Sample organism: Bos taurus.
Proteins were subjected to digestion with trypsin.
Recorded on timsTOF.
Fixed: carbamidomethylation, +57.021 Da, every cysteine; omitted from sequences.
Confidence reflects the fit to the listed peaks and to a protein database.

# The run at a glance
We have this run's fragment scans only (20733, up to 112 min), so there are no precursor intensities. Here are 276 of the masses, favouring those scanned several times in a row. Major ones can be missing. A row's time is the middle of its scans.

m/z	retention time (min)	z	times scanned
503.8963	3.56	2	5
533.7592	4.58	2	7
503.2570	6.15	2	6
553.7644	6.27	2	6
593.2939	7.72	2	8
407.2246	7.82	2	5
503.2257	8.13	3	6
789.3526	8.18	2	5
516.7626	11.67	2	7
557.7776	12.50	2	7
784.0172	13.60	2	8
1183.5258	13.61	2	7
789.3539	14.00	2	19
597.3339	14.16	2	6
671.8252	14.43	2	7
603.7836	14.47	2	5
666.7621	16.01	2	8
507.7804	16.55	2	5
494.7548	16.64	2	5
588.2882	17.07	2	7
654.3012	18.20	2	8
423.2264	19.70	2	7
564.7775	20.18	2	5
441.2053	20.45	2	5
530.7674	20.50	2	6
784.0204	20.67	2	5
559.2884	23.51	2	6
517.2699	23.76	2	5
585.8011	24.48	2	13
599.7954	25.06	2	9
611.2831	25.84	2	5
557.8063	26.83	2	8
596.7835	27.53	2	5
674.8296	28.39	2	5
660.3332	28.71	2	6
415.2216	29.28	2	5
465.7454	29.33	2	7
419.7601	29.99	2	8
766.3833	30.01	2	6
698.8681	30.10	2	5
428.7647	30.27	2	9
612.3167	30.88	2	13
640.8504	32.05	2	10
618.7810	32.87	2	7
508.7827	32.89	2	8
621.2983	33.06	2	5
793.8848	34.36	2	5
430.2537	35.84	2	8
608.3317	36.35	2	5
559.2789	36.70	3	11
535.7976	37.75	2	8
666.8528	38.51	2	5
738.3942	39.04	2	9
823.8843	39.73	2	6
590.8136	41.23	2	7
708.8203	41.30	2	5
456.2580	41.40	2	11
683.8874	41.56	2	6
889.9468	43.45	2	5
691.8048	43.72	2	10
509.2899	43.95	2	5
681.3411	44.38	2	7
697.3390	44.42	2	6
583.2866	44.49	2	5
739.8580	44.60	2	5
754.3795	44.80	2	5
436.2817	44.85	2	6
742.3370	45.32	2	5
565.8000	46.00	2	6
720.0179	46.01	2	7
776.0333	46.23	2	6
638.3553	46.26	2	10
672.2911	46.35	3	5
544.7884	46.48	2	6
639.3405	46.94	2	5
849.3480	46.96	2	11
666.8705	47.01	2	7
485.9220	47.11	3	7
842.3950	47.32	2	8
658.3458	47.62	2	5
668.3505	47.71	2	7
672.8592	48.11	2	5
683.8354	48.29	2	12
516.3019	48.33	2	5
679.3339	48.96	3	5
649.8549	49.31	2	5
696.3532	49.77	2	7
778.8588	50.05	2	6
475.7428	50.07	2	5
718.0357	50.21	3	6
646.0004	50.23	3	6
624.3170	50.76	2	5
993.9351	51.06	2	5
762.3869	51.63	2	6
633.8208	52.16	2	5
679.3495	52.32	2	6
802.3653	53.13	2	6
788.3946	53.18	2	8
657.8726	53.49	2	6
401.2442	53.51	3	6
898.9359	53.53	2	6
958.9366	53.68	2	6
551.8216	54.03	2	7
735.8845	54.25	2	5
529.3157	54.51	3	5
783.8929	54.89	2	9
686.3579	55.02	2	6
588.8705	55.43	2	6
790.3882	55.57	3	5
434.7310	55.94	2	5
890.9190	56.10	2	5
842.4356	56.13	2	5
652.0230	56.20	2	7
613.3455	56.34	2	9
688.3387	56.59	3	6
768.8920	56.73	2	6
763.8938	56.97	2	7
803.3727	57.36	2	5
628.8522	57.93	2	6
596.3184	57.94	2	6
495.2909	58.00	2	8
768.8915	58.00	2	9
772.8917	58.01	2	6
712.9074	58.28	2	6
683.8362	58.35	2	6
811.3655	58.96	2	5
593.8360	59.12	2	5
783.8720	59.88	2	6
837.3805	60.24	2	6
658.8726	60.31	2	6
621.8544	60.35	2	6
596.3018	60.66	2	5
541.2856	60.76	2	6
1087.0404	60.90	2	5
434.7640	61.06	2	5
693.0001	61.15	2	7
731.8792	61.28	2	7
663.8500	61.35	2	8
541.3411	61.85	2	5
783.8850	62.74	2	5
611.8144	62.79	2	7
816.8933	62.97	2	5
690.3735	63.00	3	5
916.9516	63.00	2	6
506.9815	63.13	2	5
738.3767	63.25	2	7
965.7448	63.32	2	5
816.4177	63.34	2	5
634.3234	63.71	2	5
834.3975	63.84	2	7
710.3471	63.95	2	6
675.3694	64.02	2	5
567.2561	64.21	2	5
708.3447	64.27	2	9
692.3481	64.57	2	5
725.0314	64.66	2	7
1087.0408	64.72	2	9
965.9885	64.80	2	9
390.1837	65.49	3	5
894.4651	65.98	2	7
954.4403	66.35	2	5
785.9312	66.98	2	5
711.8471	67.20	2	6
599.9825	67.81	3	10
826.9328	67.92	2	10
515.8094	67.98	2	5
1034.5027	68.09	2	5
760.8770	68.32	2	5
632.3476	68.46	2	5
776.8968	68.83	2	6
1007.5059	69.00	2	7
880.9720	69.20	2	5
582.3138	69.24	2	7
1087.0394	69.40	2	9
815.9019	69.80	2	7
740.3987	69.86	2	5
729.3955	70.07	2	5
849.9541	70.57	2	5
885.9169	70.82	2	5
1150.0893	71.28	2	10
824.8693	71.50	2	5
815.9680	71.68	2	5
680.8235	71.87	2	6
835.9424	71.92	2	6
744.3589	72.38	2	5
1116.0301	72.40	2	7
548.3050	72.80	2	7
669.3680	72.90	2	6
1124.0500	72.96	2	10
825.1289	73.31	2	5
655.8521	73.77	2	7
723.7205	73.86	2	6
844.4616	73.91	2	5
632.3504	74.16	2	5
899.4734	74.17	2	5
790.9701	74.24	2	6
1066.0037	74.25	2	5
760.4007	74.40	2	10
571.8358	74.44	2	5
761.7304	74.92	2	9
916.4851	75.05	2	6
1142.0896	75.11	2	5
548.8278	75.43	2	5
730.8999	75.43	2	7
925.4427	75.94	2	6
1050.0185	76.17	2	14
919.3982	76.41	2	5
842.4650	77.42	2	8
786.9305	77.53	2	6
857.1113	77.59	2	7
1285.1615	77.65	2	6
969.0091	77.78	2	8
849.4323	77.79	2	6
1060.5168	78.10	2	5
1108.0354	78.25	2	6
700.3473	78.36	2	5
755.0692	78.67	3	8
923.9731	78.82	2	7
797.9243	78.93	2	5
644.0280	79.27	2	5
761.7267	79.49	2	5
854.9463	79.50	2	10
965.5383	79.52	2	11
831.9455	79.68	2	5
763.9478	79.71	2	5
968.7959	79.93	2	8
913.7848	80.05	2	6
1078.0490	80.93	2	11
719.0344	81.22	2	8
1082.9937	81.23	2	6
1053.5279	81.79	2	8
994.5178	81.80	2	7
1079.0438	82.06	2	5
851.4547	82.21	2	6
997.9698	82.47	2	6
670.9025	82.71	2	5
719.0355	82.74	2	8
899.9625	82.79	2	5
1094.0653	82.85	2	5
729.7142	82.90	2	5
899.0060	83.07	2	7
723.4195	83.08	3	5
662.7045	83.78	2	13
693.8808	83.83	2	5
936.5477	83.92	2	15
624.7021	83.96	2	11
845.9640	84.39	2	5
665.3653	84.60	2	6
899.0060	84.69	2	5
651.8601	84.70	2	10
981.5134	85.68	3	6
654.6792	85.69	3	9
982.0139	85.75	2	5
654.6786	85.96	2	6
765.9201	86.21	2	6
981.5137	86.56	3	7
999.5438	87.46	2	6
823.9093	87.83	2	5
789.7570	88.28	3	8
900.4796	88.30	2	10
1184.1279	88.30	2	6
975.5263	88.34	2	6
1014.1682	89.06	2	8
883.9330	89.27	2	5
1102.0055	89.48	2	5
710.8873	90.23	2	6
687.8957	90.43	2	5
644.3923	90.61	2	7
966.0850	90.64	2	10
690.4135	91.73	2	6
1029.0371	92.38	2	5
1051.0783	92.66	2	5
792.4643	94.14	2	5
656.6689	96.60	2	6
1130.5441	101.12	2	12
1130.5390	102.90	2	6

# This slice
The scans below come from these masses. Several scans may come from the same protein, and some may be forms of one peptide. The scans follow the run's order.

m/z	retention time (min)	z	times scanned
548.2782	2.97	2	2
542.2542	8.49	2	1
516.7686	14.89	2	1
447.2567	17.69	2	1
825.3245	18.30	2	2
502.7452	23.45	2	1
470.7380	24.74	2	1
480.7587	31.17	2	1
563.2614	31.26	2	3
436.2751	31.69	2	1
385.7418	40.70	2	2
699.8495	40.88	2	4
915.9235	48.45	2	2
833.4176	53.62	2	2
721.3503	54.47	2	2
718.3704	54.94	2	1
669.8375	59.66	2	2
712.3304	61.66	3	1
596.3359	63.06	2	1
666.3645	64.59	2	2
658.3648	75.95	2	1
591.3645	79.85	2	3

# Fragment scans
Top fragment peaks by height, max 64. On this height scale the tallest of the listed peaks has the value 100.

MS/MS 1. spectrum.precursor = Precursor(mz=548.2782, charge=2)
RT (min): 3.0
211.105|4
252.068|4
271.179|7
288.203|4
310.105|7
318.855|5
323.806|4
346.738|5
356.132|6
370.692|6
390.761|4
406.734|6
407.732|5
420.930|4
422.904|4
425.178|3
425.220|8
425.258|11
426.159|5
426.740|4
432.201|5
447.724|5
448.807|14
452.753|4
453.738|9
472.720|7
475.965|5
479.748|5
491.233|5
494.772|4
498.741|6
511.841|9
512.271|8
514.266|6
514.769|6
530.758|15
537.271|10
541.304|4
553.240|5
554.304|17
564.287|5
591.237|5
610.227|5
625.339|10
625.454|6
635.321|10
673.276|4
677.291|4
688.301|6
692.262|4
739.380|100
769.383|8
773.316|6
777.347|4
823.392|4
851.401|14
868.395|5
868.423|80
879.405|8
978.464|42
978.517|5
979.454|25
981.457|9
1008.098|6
Annotated peaks:
288.203 y2+
425.258 y3+
554.304 y4+
625.339 y5+
739.380 y6+
868.423 y7+
498.741 y8++
271.179 y2-NH3+
537.271 y4-NH3+
851.401 y7-NH3+
978.464 y8-H2O+
979.454 y8-NH3+
211.105 b2-NH3+
Likeliest peptide: VQENAEHIR
Chance of being right: 0.99
Protein: Nucleolar complex protein 2 homolog (NOC2L, Q3SYU1)

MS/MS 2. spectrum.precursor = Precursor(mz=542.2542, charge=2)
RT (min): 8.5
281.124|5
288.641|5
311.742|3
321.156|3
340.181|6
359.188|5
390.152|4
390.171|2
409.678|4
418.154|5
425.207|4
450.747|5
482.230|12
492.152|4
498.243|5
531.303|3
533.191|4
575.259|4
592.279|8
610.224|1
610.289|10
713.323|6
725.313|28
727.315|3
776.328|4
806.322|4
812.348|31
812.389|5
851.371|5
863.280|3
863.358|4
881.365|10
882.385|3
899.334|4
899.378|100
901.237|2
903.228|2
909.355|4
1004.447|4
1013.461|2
Annotated peaks:
425.207 y3+
482.230 y4+
610.289 y5+
725.313 y6+
812.348 y7+
899.378 y8+
359.188 b4+
321.156 y2-NH3+
592.279 y5-H2O+
881.365 y8-H2O+
418.154 int. SSDQ
Likeliest peptide: ALSSDQGSYR
Chance of being right: 0.99
Protein: Prostaglandin F2 receptor negative regulator (PTGFRN, F1MT41)

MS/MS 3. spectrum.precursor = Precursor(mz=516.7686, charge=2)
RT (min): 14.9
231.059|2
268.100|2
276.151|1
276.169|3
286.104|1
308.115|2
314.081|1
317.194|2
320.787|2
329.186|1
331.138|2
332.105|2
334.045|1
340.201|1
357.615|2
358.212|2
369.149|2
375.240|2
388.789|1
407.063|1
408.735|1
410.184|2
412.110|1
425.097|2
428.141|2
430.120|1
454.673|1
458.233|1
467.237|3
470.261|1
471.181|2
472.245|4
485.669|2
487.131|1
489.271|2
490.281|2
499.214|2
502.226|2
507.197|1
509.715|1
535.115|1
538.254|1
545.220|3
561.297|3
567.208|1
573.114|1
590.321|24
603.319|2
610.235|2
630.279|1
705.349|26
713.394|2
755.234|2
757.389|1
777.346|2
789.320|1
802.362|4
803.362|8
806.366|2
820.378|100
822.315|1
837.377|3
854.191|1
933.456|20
Annotated peaks:
276.169 y2+
375.240 y3+
489.271 y4+
590.321 y5+
705.349 y6+
820.378 y7+
933.456 y8+
467.237 y8++
358.212 y3-NH3+
472.245 y4-NH3+
802.362 y7-H2O+
803.362 y7-NH3+
458.233 y8-H2O++
231.059 int. DD
332.105 int. DDT
Likeliest peptide: VIDDTNVTR
Chance of being right: 0.99
Protein: KRT18 protein (KRT18, A6H7D3)

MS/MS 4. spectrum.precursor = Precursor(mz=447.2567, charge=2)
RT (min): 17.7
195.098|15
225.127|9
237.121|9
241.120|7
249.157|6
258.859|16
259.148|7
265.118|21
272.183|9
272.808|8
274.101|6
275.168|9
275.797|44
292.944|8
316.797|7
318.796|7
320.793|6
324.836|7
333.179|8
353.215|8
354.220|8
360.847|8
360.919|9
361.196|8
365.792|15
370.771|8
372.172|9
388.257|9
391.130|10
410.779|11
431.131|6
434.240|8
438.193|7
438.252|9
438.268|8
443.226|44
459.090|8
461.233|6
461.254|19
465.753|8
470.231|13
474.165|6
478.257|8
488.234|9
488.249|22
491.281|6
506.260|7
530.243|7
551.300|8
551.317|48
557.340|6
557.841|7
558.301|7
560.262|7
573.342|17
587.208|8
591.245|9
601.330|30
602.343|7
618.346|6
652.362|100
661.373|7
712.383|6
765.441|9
Annotated peaks:
275.168 y2+
388.257 y3+
551.317 y4+
652.362 y5+
765.441 y6+
506.260 b4+
225.127 b2-NH3+
488.249 b4-H2O+
601.330 b5-H2O+
438.252 p-H2O++
491.281 int. LTYI
Likeliest peptide: QLTYIQK
Chance of being right: 0.95
Protein: Peroxisomal carnitine O-octanoyltransferase (CROT, O19094)

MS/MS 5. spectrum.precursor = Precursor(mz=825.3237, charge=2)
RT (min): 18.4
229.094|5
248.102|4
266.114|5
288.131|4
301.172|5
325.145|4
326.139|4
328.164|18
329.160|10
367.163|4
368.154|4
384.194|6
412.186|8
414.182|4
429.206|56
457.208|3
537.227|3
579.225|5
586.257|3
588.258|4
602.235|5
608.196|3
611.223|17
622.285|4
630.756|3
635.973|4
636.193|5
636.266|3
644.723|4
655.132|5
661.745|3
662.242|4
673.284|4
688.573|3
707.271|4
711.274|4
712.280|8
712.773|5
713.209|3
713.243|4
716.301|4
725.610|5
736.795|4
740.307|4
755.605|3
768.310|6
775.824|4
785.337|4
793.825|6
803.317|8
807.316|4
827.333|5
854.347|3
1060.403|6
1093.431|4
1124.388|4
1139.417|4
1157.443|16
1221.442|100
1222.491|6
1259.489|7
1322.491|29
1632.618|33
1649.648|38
Annotated peaks:
457.208 y3+
586.257 y4+
1124.388 y8+
1221.442 y9+
611.223 y9++
1322.491 y10+
661.745 y10++
711.274 y11++
768.310 y12++
229.094 b2+
328.164 b3+
429.206 b4+
1157.443 y9-CH4SO+
579.225 y9-CH4SO++
412.186 b4-NH3+
1649.648 p+
636.193 int. PDM[+31.9898]ME
662.242 y10++ 13C
Likeliest peptide: NNVTPDM[+31.9898]MEEM[+15.9949]YK
Chance of being right: 0.45
Could also be: NNVTPDMM[+31.9898]EEM[+15.9949]YK (prob. 0.45)
Protein: Large ribosomal subunit protein uL18 (RPL5, Q58DW5)

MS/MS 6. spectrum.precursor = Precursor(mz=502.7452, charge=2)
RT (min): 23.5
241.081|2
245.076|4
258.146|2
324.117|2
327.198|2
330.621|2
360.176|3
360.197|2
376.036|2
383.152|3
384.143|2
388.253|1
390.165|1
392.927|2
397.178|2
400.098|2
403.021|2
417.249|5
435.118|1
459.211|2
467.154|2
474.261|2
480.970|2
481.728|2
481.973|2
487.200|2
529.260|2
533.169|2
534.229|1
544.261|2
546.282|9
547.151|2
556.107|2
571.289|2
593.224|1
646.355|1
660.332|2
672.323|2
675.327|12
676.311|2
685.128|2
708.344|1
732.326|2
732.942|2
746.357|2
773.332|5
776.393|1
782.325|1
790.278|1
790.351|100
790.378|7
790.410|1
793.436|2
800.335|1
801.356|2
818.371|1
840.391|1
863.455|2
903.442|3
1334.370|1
Annotated peaks:
417.249 y3+
546.282 y4+
675.327 y5+
790.351 y6+
903.442 y7+
459.211 b4+
529.260 y4-NH3+
773.332 y6-NH3+
245.076 int. DE
487.200 int. IDEE
Likeliest peptide: TIDEELER
Chance of being right: 0.99
Protein: Thioredoxin-related transmembrane protein 2 (TMX2, Q2TBU2)

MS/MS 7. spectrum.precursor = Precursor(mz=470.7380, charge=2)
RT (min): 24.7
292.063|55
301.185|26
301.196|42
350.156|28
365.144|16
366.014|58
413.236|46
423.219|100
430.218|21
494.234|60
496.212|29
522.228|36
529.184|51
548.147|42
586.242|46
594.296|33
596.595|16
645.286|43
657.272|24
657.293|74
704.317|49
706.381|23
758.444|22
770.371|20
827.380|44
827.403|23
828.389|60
Annotated peaks:
494.234 y4+
657.293 y5+
770.371 y6+
827.403 y7+
301.185 y3-CH4SO+
706.381 y6-CH4SO+
Likeliest peptide: LGIYEAM[+15.9949]K
Chance of being right: 0.75
Could also be: something else (prob. 0.25)
Protein: Desmoplakin (DSP, E1BKT9), if the peptide is right

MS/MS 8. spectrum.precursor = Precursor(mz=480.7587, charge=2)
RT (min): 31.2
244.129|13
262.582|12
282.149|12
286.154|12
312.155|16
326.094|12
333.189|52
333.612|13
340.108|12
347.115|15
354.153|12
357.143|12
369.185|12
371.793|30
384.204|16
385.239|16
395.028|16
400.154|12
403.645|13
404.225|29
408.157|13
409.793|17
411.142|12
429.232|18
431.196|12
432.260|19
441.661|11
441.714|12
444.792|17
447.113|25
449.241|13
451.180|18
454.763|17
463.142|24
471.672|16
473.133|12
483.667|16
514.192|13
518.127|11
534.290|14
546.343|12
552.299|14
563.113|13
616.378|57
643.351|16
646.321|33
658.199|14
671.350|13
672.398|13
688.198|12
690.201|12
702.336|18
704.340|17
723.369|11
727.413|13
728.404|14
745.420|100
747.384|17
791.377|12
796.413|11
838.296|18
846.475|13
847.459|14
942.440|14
Annotated peaks:
333.189 y2+
432.260 y3+
616.378 y5+
745.420 y6+
846.475 y7+
727.413 y6-H2O+
728.404 y6-NH3+
Likeliest peptide: NTEAIVWK
Chance of being right: 0.99
Protein: Peroxisomal carnitine O-octanoyltransferase (CROT, O19094)

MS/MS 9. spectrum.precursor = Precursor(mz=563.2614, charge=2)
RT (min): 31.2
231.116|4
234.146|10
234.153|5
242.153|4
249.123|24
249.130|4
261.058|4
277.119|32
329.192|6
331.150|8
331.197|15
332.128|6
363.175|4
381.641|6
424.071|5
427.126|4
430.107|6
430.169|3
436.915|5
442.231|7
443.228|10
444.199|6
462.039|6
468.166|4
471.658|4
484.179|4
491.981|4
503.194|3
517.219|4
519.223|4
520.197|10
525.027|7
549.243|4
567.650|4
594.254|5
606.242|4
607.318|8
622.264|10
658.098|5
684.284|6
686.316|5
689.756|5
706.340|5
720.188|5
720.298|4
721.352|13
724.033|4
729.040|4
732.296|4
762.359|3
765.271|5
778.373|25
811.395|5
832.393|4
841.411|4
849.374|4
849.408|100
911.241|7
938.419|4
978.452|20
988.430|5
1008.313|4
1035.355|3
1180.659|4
Annotated peaks:
234.146 y2+
331.197 y3+
721.352 y6+
778.373 y7+
849.408 y8+
978.452 y9+
277.119 b2+
520.197 b5+
442.231 y4-NH3+
249.123 a2+
Likeliest peptide: FEAGDFQPSK
Chance of being right: 0.99
Protein: Cytochrome c oxidase assembly factor 6 homolog (COA6, Q2M2S5)

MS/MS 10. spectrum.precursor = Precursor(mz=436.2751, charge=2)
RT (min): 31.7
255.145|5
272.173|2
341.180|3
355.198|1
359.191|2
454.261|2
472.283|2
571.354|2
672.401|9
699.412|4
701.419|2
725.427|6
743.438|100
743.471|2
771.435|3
Annotated peaks:
272.173 y2+
743.438 y7+
255.145 y2-NH3+
725.427 y7-H2O+
355.198 int. SGIP
359.191 int. TISG
Likeliest peptide: KTISGIPR
Chance of being right: 0.70
Could also be: something else (prob. 0.30)
Protein: NHS actin remodeling regulator (NHS, A0ABI0NLQ9), if the peptide is right

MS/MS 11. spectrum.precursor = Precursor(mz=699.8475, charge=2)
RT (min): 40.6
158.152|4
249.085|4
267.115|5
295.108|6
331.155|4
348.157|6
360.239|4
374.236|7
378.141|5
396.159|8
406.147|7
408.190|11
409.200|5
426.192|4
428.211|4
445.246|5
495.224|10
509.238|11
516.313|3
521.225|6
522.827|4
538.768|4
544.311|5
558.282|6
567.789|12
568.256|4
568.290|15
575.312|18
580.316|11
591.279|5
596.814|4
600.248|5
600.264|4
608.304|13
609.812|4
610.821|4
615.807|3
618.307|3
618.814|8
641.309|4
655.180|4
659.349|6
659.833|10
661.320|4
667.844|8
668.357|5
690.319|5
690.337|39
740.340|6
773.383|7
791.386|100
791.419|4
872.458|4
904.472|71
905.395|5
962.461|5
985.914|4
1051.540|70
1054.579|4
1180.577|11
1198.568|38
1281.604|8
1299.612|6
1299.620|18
Annotated peaks:
374.236 y3+
575.312 y5+
690.337 y6+
791.386 y7+
904.472 y8+
1051.540 y9+
1198.568 y10+
1299.620 y11+
348.157 b3+
495.224 b4+
608.304 b5+
558.282 y5-NH3+
773.383 y7-H2O+
591.279 y10-NH3++
1281.604 y11-H2O+
641.309 y11-H2O++
544.311 b5-CH4SO+
580.316 a5+
667.844 p-CH4SO++
267.115 int. M[+15.9949]F-CO
295.108 int. M[+15.9949]F
396.159 int. TM[+15.9949]F
408.190 int. M[+15.9949]FL
509.238 int. TM[+15.9949]FL
Likeliest peptide: VTM[+15.9949]FLTDSNNIK
Chance of being right: 0.99
Protein: Lysine--tRNA ligase (KARS1, F1MMK8)

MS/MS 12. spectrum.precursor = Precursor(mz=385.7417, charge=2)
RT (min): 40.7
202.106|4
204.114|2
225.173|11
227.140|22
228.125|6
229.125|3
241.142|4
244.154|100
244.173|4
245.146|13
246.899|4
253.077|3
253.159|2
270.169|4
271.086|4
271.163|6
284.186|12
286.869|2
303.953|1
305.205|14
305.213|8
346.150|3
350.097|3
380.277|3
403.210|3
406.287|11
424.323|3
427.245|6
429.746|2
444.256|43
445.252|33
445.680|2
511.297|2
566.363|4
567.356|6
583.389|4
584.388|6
Annotated peaks:
227.140 b2+
511.297 b5+
Likeliest peptide: [+42.0106]-LAGQVLK
Chance of being right: 0.85
Could also be: something else (prob. 0.15)
Protein: Calcitonin receptor (CALCR, A0AAA9U186)

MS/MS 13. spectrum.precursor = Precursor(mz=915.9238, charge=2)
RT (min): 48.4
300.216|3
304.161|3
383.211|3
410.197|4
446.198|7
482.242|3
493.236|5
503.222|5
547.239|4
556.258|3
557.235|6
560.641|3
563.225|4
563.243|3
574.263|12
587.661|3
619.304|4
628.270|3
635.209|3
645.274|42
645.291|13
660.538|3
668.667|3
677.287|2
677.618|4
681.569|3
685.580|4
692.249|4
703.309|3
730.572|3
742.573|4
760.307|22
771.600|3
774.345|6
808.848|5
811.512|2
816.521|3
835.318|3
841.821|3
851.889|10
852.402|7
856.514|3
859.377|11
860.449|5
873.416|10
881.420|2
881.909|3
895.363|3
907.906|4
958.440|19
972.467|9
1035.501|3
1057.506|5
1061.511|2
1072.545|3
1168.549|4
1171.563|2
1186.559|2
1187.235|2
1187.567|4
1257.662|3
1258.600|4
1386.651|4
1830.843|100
Annotated peaks:
304.161 y2+
645.274 y5+
760.307 y6+
859.377 y7+
958.440 y8+
1057.506 y9+
851.889 y15++
446.198 b5+
574.263 b6+
645.291 b7+
774.345 b8+
873.416 b9+
972.467 b10+
1186.559 b12+
556.258 b6-H2O+
557.235 b6-NH3+
628.270 b7-NH3+
1168.549 b12-H2O+
1830.843 p+
Likeliest peptide: AGPGYQAEVVVDPEDER
Chance of being right: 0.99
Protein: Bystin (BYSL, Q5E9N0)

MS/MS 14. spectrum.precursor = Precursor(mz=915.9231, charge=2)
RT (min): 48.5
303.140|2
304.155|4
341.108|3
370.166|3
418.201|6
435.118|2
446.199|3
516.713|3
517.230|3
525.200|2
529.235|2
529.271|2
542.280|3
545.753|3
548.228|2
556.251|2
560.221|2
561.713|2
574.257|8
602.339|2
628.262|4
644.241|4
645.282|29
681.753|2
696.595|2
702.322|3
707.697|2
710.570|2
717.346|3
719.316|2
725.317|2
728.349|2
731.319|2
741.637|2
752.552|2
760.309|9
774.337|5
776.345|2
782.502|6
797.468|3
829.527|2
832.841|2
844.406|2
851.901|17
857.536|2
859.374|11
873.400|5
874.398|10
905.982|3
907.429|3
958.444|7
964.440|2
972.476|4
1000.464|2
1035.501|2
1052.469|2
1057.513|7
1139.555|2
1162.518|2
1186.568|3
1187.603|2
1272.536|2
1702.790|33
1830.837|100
Same precursor as scan 13 and at about the same time. The peaks in common include scan 13's b10+, b12+, y5+, y6+, y7+, y8+, y9+ and y15++.
Annotated peaks:
548.228 y4+
645.282 y5+
760.309 y6+
859.374 y7+
958.444 y8+
1057.513 y9+
1702.790 y15+
851.901 y15++
446.199 b5+
574.257 b6+
774.337 b8+
873.400 b9+
972.476 b10+
1186.568 b12+
556.251 b6-H2O+
628.262 b7-NH3+
1830.837 p+
Likeliest peptide: AGPGYQAEVVVDPEDER
Chance of being right: 0.99
Protein: Bystin (BYSL, Q5E9N0)

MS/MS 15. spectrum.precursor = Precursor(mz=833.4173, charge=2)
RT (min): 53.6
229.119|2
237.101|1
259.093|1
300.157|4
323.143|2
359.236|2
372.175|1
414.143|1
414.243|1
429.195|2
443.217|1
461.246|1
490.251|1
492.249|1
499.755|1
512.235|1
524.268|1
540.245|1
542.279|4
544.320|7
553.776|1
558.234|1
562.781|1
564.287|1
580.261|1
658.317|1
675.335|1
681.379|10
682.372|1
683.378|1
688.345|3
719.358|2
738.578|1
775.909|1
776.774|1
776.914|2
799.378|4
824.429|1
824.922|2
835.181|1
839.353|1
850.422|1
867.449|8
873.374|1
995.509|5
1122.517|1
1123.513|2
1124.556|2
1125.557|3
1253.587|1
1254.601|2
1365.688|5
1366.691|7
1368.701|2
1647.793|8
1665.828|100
Annotated peaks:
359.236 y3+
544.320 y5+
681.379 y6+
867.449 y7+
995.509 y8+
1124.556 y9+
562.781 y9++
1253.587 y10+
1366.691 y11+
719.358 y12++
775.909 y13++
229.119 b2+
300.157 b3+
542.279 b5+
799.378 b7+
1122.517 b9+
850.422 y7-NH3+
553.776 y9-H2O++
675.335 y11-NH3++
524.268 b5-H2O+
824.429 p-H2O++
824.922 p-NH3++
1665.828 p+
323.143 int. HGQ
372.175 int. LEE
1125.557 y9+ 13C
1254.601 y10+ 13C
Likeliest peptide: DLALEEQWHGQAIR
Chance of being right: 0.99
Protein: 1-aminocyclopropane-1-carboxylate synthase homolog (inactive) like (ACCSL, A0AAA9T1J8)

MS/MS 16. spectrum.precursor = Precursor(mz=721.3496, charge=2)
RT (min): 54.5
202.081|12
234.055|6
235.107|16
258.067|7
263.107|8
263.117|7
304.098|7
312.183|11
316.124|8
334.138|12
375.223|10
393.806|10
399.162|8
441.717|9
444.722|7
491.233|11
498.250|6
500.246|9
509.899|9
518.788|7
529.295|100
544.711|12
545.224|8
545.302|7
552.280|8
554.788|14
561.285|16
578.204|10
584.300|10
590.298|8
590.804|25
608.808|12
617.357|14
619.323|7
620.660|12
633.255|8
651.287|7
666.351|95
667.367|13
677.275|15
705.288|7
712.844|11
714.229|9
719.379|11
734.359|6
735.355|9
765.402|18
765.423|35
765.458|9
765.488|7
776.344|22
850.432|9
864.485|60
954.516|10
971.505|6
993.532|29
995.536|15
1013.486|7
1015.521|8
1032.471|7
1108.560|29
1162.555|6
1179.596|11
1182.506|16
Annotated peaks:
375.223 y3+
529.295 y5+
666.351 y6+
765.423 y7+
864.485 y8+
993.532 y9+
1108.560 y10+
554.788 y10++
1179.596 y11+
590.298 y11++
334.138 b3+
578.204 b5+
677.275 b6+
776.344 b7+
1182.506 b11+
316.124 b3-H2O+
235.107 a2+
Likeliest peptide: DFADEVVHPGDLK
Chance of being right: 0.99
Protein: Tyrosine--tRNA ligase, cytoplasmic (YARS1, Q29465)

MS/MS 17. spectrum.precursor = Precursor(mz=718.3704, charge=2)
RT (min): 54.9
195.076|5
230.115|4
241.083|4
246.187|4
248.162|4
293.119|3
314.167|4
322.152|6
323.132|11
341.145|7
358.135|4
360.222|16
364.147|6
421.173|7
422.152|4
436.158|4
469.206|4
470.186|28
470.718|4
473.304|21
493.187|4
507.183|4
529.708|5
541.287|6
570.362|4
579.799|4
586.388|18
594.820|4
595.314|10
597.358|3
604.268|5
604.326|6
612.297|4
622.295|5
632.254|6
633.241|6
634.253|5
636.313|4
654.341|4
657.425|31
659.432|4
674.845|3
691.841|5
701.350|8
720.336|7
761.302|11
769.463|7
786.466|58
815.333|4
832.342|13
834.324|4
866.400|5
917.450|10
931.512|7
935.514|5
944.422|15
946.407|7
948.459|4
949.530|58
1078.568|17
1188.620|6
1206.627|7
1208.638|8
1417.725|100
Annotated peaks:
360.222 y3+
473.304 y4+
586.388 y5+
657.425 y6+
786.466 y7+
949.530 y8+
1078.568 y9+
1206.627 y10+
654.341 y11++
230.115 b2+
931.512 y8-H2O+
1188.620 y10-H2O+
341.145 b3-NH3+
469.206 b4-H2O+
470.186 b4-NH3+
633.241 b5-NH3+
761.302 b6-H2O+
832.342 b7-H2O+
946.407 b8-NH3+
314.167 int. EAL
364.147 int. YEA
422.152 int. EYE
493.187 int. EYEA
Likeliest peptide: QTQEYEALLNVK
Chance of being right: 0.99
Protein: KRT18 protein (KRT18, A6H7D3)

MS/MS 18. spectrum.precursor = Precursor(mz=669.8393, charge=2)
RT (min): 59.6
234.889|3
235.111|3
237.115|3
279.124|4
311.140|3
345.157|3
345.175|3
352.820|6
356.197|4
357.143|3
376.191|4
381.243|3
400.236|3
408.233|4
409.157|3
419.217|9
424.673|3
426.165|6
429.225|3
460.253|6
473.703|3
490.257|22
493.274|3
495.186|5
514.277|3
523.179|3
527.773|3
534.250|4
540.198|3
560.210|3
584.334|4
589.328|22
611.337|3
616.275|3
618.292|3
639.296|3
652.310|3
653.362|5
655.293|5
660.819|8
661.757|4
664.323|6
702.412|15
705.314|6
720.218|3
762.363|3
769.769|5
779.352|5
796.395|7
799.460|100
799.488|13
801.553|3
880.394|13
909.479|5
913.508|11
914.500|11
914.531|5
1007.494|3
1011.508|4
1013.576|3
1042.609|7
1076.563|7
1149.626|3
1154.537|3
Annotated peaks:
419.217 y4+
490.257 y5+
589.328 y6+
702.412 y7+
799.460 y8+
400.236 y8++
913.508 y9+
1076.563 y10+
426.165 b3+
1007.494 b9+
523.179 b4-NH3+
235.111 a2+
311.140 int. FY
Likeliest peptide: DFYNPLVASGQK
Chance of being right: 0.99
Protein: Claudin-4 (CLDN4, Q6BBL6)

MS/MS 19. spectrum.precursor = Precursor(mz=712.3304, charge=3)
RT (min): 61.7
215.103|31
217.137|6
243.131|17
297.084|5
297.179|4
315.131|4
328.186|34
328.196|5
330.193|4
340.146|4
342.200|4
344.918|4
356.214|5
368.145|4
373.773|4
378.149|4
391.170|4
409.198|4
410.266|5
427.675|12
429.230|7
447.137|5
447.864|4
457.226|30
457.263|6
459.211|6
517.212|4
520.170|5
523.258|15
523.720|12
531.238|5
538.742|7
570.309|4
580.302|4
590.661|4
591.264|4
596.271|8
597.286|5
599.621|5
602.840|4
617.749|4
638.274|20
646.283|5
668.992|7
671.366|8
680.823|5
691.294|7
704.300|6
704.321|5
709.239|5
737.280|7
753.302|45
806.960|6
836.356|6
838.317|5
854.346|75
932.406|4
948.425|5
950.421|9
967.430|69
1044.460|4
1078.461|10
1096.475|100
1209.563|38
Annotated peaks: nothing assigned
Likeliest peptide: no reliable match

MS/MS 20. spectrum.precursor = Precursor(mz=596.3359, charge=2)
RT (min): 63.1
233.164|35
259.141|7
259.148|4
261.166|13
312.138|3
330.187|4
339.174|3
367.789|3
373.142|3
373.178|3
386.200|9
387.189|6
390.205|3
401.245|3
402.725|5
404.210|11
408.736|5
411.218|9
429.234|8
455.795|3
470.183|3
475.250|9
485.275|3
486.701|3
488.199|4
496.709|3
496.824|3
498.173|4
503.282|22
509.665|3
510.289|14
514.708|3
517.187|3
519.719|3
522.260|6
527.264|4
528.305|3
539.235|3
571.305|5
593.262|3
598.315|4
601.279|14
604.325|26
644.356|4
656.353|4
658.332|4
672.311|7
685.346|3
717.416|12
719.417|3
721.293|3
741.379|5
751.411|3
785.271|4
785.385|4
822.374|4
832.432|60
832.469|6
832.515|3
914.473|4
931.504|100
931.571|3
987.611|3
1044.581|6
Annotated peaks:
404.210 y3+
503.282 y4+
604.325 y5+
717.416 y6+
832.432 y7+
931.504 y8+
1044.581 y9+
475.250 b4+
386.200 y3-H2O+
387.189 y3-NH3+
485.275 y4-H2O+
914.473 y8-NH3+
233.164 a2+
429.234 int. VDLT
Likeliest peptide: FIVDLTVQEK
Chance of being right: 0.99
Protein: Eukaryotic translation elongation factor 1 epsilon-1 (EEF1E1, Q3SZ15)

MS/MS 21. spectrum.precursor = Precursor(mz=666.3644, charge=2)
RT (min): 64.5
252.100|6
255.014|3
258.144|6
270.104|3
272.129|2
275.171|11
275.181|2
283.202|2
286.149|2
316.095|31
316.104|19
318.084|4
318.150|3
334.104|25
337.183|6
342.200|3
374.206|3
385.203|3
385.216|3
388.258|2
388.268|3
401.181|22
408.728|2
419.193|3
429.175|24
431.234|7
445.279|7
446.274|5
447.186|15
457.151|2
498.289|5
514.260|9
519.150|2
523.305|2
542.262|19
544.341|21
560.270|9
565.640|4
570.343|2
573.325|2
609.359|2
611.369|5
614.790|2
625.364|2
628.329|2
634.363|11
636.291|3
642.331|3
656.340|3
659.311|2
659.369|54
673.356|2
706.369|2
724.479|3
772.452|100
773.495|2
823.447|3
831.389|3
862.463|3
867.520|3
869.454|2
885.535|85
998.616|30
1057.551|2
Annotated peaks:
275.171 y2+
388.258 y3+
445.279 y4+
544.341 y5+
659.369 y6+
772.452 y7+
885.535 y8+
998.616 y9+
573.325 y10++
334.104 b3+
447.186 b4+
560.270 b5+
673.356 b6+
1057.551 b10+
258.144 y2-NH3+
867.520 y8-H2O+
270.104 b3-CH4SO+
316.095 b3-H2O+
429.175 b4-H2O+
542.262 b5-H2O+
609.359 b6-CH4SO+
823.447 b8-CH4SO+
419.193 a4+
634.363 p-CH4SO++
342.200 int. LLD
374.206 int. M[+15.9949]IL
385.203 int. LDVG
Likeliest peptide: EGM[+15.9949]ILLDVGLQK
Chance of being right: 0.99
Protein: Protein FAM151A (FAM151A, F1N3E9)

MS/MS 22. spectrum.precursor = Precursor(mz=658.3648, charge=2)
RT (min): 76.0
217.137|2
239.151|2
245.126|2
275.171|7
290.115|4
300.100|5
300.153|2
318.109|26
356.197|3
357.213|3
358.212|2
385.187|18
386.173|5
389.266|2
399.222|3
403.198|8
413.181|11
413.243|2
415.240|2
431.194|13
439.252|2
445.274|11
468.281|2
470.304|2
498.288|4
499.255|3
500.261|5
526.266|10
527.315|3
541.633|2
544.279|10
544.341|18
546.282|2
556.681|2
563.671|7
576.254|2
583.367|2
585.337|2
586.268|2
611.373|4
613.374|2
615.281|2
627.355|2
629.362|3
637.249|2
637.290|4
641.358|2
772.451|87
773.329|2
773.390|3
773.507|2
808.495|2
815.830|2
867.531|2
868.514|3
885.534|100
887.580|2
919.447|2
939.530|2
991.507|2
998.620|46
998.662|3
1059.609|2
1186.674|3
Compared with scan 21, the neutral mass is about 16.00 Da lighter. The peaks in common include scan 21's y2+, y4+, y5+, y7+, y8+ and y9+. Shifted by that mass: scan 21's b3+ to 318.109, b4+ to 431.194, b5+ to 544.279.
Annotated peaks:
275.171 y2+
445.274 y4+
544.341 y5+
772.451 y7+
885.534 y8+
998.620 y9+
1186.674 y11+
318.109 b3+
431.194 b4+
544.279 b5+
527.315 y5-NH3+
641.358 y6-H2O+
867.531 y8-H2O+
868.514 y8-NH3+
585.337 y11-NH3++
300.100 b3-H2O+
413.181 b4-H2O+
526.266 b5-H2O+
290.115 a3+
403.198 a4+
358.212 int. MIL
Likeliest peptide: EGMILLDVGLQK
Chance of being right: 0.99
Protein: Protein FAM151A (FAM151A, F1N3E9)

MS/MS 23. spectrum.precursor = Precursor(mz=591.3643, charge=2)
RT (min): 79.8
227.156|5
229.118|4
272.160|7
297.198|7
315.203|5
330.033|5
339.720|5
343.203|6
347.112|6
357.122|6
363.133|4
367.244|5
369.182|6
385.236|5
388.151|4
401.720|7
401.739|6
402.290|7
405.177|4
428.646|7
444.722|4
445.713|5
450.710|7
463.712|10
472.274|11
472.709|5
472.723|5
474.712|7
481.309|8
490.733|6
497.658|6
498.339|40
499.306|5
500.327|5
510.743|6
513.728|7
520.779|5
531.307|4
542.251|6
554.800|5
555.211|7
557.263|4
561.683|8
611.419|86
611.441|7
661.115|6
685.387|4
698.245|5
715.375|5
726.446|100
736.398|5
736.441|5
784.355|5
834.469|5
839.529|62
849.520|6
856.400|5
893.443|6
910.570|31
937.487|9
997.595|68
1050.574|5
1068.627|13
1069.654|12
Annotated peaks:
498.339 y4+
611.419 y5+
726.446 y6+
839.529 y7+
910.570 y8+
997.595 y9+
499.306 y9++
1068.627 y10+
272.160 b3+
343.203 b4+
481.309 y4-NH3+
315.203 a4+
229.118 int. LD
Likeliest peptide: LASALDLPLLR
Chance of being right: 0.99
Protein: WASH complex subunit 5 (WASHC5, A0A3Q1MD22)

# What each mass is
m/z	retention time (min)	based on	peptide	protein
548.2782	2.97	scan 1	VQENAEHIR	NOC2L
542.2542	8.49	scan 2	ALSSDQGSYR	PTGFRN
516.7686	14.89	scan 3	VIDDTNVTR	KRT18
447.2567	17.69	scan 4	QLTYIQK	CROT
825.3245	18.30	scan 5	NNVTPDM[+31.9898]MEEM[+15.9949]YK (site uncertain)	RPL5
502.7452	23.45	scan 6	TIDEELER	TMX2
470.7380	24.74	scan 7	LGIYEAM[+15.9949]K (uncertain)	DSP, if the peptide is right
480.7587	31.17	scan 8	NTEAIVWK	CROT
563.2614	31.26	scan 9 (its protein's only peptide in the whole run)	FEAGDFQPSK	COA6 (rests on one peptide)
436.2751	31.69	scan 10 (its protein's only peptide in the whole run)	KTISGIPR (uncertain)	NHS, if the peptide is right (rests on one peptide)
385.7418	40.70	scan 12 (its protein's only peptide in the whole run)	[+42.0106]-LAGQVLK	CALCR (rests on one peptide)
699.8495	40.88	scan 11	VTM[+15.9949]FLTDSNNIK	KARS1
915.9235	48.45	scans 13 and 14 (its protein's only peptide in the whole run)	AGPGYQAEVVVDPEDER	BYSL (rests on one peptide)
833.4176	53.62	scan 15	DLALEEQWHGQAIR	ACCSL
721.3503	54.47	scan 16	DFADEVVHPGDLK	YARS1
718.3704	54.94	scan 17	QTQEYEALLNVK	KRT18
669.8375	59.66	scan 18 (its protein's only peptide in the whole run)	DFYNPLVASGQK	CLDN4 (rests on one peptide)
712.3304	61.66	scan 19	unknown	-
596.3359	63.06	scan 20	FIVDLTVQEK	EEF1E1
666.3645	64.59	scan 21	EGM[+15.9949]ILLDVGLQK	FAM151A
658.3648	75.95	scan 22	EGMILLDVGLQK	FAM151A
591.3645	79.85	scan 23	LASALDLPLLR	WASHC5

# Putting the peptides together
- Scans 3 and 17: 2 peptides of KRT18 protein (KRT18, A6H7D3). These scans cover residues 200-208 and 371-382 of its 442 residues.
- Scans 4 and 8: 2 peptides of Peroxisomal carnitine O-octanoyltransferase (CROT, O19094). These scans cover residues 50-57 and 220-226 of its 612 residues.